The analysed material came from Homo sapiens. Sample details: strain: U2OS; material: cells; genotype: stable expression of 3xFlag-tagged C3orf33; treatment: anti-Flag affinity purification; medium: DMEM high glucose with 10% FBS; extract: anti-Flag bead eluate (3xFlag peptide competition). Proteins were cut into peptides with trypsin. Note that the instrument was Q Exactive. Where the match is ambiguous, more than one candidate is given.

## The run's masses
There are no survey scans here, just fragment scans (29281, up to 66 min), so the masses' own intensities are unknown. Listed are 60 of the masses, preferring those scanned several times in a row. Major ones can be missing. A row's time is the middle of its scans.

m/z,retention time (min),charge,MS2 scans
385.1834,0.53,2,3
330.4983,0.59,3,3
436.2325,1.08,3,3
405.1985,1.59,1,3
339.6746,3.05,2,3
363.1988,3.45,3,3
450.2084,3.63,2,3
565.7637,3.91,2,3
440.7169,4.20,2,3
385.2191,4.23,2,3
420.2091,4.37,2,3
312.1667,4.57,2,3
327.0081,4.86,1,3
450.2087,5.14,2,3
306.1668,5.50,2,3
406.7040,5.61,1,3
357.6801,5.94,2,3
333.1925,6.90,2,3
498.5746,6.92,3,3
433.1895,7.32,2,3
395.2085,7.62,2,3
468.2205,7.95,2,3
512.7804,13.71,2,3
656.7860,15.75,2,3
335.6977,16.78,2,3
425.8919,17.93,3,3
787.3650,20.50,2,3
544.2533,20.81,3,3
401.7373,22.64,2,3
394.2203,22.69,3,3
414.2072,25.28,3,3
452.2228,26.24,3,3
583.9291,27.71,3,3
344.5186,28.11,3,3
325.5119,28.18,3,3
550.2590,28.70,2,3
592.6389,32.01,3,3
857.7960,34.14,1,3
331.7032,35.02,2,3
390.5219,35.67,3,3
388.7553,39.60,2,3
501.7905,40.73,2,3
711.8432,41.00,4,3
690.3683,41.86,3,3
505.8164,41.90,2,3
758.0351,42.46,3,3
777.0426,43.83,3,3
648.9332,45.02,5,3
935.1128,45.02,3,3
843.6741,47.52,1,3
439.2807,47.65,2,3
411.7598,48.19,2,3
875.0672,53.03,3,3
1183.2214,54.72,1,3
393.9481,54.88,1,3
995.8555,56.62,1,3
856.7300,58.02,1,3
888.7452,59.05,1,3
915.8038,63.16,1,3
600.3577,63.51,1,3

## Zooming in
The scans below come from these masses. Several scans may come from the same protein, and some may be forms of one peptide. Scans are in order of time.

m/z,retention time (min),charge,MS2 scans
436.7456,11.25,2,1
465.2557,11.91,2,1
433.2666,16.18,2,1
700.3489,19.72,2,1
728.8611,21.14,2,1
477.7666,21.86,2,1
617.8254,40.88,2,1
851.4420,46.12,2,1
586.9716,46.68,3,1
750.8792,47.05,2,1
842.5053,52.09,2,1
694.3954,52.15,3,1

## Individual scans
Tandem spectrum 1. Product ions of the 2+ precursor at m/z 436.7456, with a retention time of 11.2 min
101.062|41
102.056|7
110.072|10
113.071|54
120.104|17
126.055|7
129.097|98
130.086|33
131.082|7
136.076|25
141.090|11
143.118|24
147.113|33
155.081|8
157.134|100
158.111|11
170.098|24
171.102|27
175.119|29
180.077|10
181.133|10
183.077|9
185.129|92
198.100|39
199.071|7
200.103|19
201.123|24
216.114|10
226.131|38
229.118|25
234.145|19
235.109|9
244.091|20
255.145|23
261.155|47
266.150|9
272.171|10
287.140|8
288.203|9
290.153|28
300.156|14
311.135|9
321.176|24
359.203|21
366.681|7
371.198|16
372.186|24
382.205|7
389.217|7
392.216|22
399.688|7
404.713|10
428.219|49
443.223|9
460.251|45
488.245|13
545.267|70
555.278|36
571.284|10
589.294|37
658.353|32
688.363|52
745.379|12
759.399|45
Sequence: IAVEAQNK [99%]
Annotated peaks:
- y1, 147.113
- y2, 261.155
- y3, 389.217
- y4, 460.251
- y5, 589.294
- y6, 688.363
- y7, 759.399
- b2, 185.129
- y1-NH3, 130.086
- y3-NH3, 372.186
- y4-NH3, 443.223
- y5-H2O, 571.284
- y7-H2O^2+, 371.198
- a2, 157.134
- AVE internal, 300.156
- imm. E, 102.056

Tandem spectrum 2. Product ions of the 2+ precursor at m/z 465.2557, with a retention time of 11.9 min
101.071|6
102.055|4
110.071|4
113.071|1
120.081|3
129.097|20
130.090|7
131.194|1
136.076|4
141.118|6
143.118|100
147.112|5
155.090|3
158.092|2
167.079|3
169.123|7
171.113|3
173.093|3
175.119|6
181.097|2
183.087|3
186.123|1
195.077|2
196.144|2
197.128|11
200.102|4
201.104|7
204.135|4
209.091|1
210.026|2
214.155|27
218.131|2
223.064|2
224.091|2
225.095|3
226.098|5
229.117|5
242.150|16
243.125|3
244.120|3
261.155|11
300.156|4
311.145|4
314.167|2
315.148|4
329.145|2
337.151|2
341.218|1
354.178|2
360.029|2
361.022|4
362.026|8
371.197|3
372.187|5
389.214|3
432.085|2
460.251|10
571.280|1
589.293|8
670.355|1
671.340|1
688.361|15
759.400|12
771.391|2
Relative to scan 1, the neutral mass is about 57.02 Da heavier. The peaks in common include that scan's y1, y2, y3, y4, y5, y6 and y7. Shifted by that mass: scan 1's b2 to 242.150.
Sequence: (cam)-IAVEAQNK [85%]
Annotated peaks:
- y1, 147.112
- y2, 261.155
- y3, 389.214
- y4, 460.251
- y5, 589.293
- y6, 688.361
- y7, 759.400
- b1, 171.113
- b2, 242.150
- b3, 341.218
- y3-NH3, 372.187
- y5-H2O, 571.280
- y6-H2O, 670.355
- y6-NH3, 671.340
- y7-H2O^2+, 371.197
- a1, 143.118
- a2, 214.155
- AQ internal, 200.102
- VE internal, 229.117
- AVE internal, 300.156
- EAQ internal, 329.145
- imm. Q, 101.071
- imm. E, 102.055

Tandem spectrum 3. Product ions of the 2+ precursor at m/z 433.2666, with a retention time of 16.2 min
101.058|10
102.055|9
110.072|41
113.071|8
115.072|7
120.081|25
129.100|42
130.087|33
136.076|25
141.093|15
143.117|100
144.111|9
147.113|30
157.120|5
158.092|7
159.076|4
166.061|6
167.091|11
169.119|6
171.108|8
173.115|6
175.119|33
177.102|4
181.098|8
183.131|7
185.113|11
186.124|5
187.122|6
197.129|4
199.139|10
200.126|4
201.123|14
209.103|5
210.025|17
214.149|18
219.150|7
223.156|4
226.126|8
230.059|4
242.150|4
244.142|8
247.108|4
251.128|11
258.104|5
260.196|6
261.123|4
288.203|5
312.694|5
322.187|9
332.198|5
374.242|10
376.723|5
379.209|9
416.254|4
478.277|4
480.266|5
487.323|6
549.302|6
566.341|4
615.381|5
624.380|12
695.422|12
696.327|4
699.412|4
Sequence: (cam)-IAHLAGVK [70%]
Annotated peaks:
- y1, 147.113
- y4, 374.242
- y5, 487.323
- y6, 624.380
- y6^2+, 312.694
- y7, 695.422
- b2, 242.150
- b3, 379.209
- y1-NH3, 130.087
- a1, 143.117
- AHL internal, 322.187
- imm. H, 110.072

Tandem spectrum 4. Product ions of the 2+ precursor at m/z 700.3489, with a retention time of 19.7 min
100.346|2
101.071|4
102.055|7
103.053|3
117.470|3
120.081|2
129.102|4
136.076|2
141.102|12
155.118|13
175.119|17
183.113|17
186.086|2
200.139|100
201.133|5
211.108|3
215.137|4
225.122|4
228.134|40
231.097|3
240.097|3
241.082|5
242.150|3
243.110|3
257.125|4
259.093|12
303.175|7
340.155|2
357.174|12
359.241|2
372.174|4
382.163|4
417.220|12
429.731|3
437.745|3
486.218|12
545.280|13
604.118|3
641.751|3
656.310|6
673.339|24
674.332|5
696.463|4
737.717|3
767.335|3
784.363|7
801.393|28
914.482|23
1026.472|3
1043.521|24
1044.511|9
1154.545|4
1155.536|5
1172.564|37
Sequence: NIEELQQQNQR [99%]
Annotated peaks:
- y1, 175.119
- y2, 303.175
- y3, 417.220
- y4, 545.280
- y5, 673.339
- y6, 801.393
- y7, 914.482
- y8, 1043.521
- y9, 1172.564
- b2, 228.134
- b3, 357.174
- b4, 486.218
- y5-NH3, 656.310
- y6-NH3, 784.363
- y9-H2O, 1154.545
- y9-NH3, 1155.536
- b2-NH3, 211.108
- a2, 200.139
- EE-CO internal, 231.097
- EE-H2O internal, 241.082
- LQ internal, 242.150
- QN internal, 243.110
- QQ internal, 257.125
- EE internal, 259.093
- IEE internal, 372.174
- imm. Q, 101.071
- imm. E, 102.055

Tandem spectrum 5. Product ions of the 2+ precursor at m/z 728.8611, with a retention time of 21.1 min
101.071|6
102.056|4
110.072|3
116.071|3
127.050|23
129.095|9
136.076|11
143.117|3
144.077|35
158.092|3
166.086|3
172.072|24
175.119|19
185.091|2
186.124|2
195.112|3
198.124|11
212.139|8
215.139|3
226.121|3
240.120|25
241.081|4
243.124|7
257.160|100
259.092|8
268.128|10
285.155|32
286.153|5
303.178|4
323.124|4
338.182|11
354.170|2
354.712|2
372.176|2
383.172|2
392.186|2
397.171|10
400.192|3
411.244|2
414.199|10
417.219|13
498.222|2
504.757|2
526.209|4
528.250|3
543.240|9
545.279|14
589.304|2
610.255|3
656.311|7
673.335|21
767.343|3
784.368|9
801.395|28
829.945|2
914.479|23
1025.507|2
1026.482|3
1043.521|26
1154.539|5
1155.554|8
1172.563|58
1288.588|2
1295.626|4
Compared with scan 4, the neutral mass is about 57.02 Da heavier. Shared peaks include that scan's y2, y3, y4, y5, y6, y7, y8 and y9. Shifted by that mass: scan 4's b2 to 285.155, b3 to 414.199, b4 to 543.240.
Sequence: (cam)-NIEELQQQNQR [80%]
Annotated peaks:
- y1, 175.119
- y2, 303.178
- y3, 417.219
- y4, 545.279
- y5, 673.335
- y6, 801.395
- y7, 914.479
- y8, 1043.521
- y9, 1172.563
- b1, 172.072
- b2, 285.155
- b3, 414.199
- b4, 543.240
- b9, 1154.539
- y1-NH3, 158.092
- y2-NH3, 286.153
- y3-NH3, 400.192
- y4-NH3, 528.250
- y5-NH3, 656.311
- y8-H2O, 1025.507
- b2-NH3, 268.128
- b3-NH3, 397.171
- b4-NH3, 526.209
- a1, 144.077
- a2, 257.160
- EE-H2O internal, 241.081
- EE internal, 259.092
- IEE internal, 372.176
- imm. Q, 101.071
- imm. E, 102.056

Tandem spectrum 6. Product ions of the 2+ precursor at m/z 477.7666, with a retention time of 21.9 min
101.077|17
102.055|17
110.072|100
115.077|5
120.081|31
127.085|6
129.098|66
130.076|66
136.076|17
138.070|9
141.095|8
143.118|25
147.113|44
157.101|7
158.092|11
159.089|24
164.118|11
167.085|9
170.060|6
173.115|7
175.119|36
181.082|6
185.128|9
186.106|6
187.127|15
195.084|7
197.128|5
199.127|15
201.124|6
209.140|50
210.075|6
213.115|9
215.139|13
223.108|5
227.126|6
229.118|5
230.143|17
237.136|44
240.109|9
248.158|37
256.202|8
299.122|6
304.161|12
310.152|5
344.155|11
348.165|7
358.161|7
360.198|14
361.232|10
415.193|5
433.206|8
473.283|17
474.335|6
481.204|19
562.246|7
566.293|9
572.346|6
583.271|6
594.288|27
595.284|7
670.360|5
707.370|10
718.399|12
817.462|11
Sequence: HVEDLLTK [99%]
Annotated peaks:
- y1, 147.113
- y2, 248.158
- y4, 474.335
- y6, 718.399
- y7, 817.462
- b2, 237.136
- b4, 481.204
- b5, 594.288
- b6, 707.370
- b3-H2O, 348.165
- a2, 209.140
- a5, 566.293
- EDL internal, 358.161
- imm. E, 102.055
- imm. H, 110.072

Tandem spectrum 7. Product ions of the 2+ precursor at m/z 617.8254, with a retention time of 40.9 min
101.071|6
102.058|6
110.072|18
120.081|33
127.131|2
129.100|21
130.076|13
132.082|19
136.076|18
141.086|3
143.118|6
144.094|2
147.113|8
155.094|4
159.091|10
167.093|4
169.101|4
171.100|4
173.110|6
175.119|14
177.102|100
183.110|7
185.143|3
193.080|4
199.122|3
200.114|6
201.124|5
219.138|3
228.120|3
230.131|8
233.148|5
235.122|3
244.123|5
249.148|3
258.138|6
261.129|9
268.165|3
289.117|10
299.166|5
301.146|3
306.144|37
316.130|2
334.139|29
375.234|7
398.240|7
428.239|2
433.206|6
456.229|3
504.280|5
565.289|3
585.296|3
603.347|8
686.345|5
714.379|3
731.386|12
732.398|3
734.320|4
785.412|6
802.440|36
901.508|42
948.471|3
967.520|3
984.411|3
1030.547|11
Sequence: (cam)-FEVAQVESLR [80%]
Annotated peaks:
- y1, 175.119
- y3, 375.234
- y4, 504.280
- y5, 603.347
- y7, 802.440
- y8, 901.508
- y9, 1030.547
- b2, 334.139
- b3, 433.206
- y6-NH3, 714.379
- y7-NH3, 785.412
- b2-H2O, 316.130
- a1, 177.102
- a2, 306.144
- SL internal, 201.124
- VAQV internal, 398.240
- imm. Q, 101.071
- imm. F, 120.081

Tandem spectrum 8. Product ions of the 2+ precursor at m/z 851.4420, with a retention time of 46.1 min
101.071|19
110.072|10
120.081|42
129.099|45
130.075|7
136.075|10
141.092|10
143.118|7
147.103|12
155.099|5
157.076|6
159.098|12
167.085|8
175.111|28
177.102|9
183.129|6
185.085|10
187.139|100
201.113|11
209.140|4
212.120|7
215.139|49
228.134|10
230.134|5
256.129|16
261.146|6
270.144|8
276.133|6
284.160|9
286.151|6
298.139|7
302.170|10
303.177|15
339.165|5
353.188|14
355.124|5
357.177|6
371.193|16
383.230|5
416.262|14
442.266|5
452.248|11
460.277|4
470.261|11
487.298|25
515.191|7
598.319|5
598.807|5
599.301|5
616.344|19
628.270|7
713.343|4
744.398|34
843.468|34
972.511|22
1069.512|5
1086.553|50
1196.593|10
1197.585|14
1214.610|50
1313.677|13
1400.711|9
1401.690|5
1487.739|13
Sequence: TLSSVQNEVQEALQR [99%]
Annotated peaks:
- y2, 303.177
- y3, 416.262
- y4, 487.298
- y5, 616.344
- y6, 744.398
- y7, 843.468
- y8, 972.511
- y10, 1214.610
- y11, 1313.677
- y12, 1400.711
- y13, 1487.739
- b2, 215.139
- b3, 302.170
- y2-NH3, 286.151
- y10-H2O, 1196.593
- y10-H2O^2+, 598.807
- b3-H2O, 284.160
- b4-H2O, 371.193
- b5-H2O, 470.261
- b6-H2O, 598.319
- b6-NH3, 599.301
- b7-NH3, 713.343
- b10-NH3, 1069.512
- VQ internal, 228.134
- EVQ-H2O internal, 339.165
- EVQ internal, 357.177
- imm. Q, 101.071

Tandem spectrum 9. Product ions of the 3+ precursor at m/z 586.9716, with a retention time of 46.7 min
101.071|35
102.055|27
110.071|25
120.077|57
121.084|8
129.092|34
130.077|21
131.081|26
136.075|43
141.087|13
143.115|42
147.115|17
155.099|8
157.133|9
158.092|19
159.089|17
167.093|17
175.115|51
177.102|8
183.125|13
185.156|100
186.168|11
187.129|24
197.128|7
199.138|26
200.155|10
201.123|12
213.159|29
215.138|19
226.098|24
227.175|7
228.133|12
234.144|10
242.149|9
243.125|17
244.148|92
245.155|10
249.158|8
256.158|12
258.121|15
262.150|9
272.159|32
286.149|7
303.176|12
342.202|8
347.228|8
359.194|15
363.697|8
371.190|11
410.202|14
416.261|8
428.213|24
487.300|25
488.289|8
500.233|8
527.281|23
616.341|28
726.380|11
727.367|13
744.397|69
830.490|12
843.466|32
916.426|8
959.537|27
Sequence: (cam)-TLSSVQNEVQEALQR [30%]
Annotated peaks:
- y2, 303.176
- y3, 416.261
- y4, 487.300
- y5, 616.341
- y6, 744.397
- y7, 843.466
- b2, 272.159
- b3, 359.194
- b8, 916.426
- y1-NH3, 158.092
- y2-NH3, 286.149
- y6-H2O, 726.380
- y6-NH3, 727.367
- y6-H2O^2+, 363.697
- b4-H2O, 428.213
- b5-H2O, 527.281
- a1, 131.081
- imm. Q, 101.071
- imm. E, 102.055

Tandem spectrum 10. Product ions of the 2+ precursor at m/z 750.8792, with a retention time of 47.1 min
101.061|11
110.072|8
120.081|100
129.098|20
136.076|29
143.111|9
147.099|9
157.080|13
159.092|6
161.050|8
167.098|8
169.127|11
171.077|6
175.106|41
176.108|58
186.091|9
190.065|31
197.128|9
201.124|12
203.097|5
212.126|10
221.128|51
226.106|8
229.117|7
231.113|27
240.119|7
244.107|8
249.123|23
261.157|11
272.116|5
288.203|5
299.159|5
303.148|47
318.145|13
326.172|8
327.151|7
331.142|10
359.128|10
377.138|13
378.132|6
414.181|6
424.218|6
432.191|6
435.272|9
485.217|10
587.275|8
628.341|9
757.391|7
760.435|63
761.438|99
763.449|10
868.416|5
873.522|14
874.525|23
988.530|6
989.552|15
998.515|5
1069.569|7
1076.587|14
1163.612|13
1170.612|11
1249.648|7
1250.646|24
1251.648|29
Sequence: (cam)-C(cam)LTALQGLYYNK [65%]
Annotated peaks:
- y2, 261.157
- y3, 424.218
- y4, 587.275
- y6, 757.391
- y8, 998.515
- y9, 1069.569
- y10, 1170.612
- b2, 331.142
- b3, 432.191
- y7-NH3, 868.416
- b3-H2O, 414.181
- b4-H2O, 485.217
- a1, 190.065
- a2, 303.148
- imm. Y, 136.076

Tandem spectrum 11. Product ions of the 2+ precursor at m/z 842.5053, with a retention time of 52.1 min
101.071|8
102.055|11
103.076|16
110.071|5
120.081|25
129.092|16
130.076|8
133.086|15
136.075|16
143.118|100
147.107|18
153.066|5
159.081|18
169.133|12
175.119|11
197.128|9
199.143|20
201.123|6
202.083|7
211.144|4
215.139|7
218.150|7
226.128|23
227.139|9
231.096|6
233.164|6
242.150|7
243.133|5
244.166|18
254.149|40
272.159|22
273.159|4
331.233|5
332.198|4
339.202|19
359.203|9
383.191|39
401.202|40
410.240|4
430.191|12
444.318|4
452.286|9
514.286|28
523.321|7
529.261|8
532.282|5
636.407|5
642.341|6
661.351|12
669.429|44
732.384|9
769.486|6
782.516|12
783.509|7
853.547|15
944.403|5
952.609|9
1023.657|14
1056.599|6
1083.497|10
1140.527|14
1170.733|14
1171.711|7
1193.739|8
Sequence: (cam)-ITELFAVALPQLLAK [75%]
Annotated peaks:
- y2, 218.150
- y3, 331.233
- y4, 444.318
- y6, 669.429
- y7, 782.516
- y8, 853.547
- y9, 952.609
- y10, 1023.657
- y11, 1170.733
- b2, 272.159
- b3, 401.202
- b4, 514.286
- b5, 661.351
- b6, 732.384
- y2-NH3, 201.123
- b2-H2O, 254.149
- b3-H2O, 383.191
- a1, 143.118
- a2, 244.166
- LP internal, 211.144
- EL-CO internal, 215.139
- TE internal, 231.096
- QL internal, 242.150
- EL internal, 243.133
- LFA internal, 332.198
- LPQ internal, 339.202
- ALPQ internal, 410.240
- LPQL internal, 452.286
- PQLLA internal, 523.321
- imm. Q, 101.071
- imm. E, 102.055
- imm. F, 120.081

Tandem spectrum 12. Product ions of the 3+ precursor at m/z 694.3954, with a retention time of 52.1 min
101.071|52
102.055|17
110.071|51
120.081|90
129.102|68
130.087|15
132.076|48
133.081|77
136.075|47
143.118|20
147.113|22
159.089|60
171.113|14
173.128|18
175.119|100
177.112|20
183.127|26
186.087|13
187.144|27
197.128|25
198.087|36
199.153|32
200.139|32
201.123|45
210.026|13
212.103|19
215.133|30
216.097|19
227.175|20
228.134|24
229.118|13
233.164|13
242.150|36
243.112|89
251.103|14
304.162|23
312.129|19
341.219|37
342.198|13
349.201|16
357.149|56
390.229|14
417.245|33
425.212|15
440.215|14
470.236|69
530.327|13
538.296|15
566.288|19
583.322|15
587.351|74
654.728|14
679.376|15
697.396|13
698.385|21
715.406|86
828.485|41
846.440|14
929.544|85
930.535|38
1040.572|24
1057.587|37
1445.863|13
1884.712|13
Sequence: (cam)-GQNLLLTNLQTIQGILER [70%]
Annotated peaks:
- y1, 175.119
- y2, 304.162
- y3, 417.245
- y4, 530.327
- y5, 587.351
- y6, 715.406
- y7, 828.485
- y8, 929.544
- y9, 1057.587
- b2, 243.112
- b3, 357.149
- b4, 470.236
- b5, 583.322
- y6-H2O, 697.396
- y6-NH3, 698.385
- y6-H2O^2+, 349.201
- y9-NH3, 1040.572
- b5-NH3, 566.288
- b6-NH3, 679.376
- NLL internal, 341.219
- imm. Q, 101.071
- imm. E, 102.055

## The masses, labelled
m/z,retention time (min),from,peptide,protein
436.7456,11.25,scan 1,IAVEAQNK,TPR
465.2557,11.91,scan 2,(cam)-IAVEAQNK,TPR
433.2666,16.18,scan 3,(cam)-IAHLAGVK (uncertain),"TPR, if the peptide is right"
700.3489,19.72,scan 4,NIEELQQQNQR,TPR
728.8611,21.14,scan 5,(cam)-NIEELQQQNQR (uncertain),"TPR, if the peptide is right"
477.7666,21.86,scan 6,HVEDLLTK,TPR
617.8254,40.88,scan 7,(cam)-FEVAQVESLR (uncertain),"TPR, if the peptide is right"
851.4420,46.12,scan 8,TLSSVQNEVQEALQR,TPR
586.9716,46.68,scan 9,(cam)-TLSSVQNEVQEALQR (only a guess),"TPR, if the peptide is right"
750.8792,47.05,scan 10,(cam)-C(cam)LTALQGLYYNK (uncertain),"STAG2, if the peptide is right"
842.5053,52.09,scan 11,(cam)-ITELFAVALPQLLAK (uncertain),"STAG2, if the peptide is right"
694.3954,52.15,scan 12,(cam)-GQNLLLTNLQTIQGILER (uncertain),"TPR, if the peptide is right"

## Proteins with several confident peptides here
- Scans 1, 2, 4, 6 and 8: 4 peptides of Nucleoprotein TPR (TPR, P12270). These scans cover residues 253-260, 542-552, 1039-1053 and 1074-1081 of its 2363 residues. Scans 3, 5, 7, 9 and 12 may belong here too.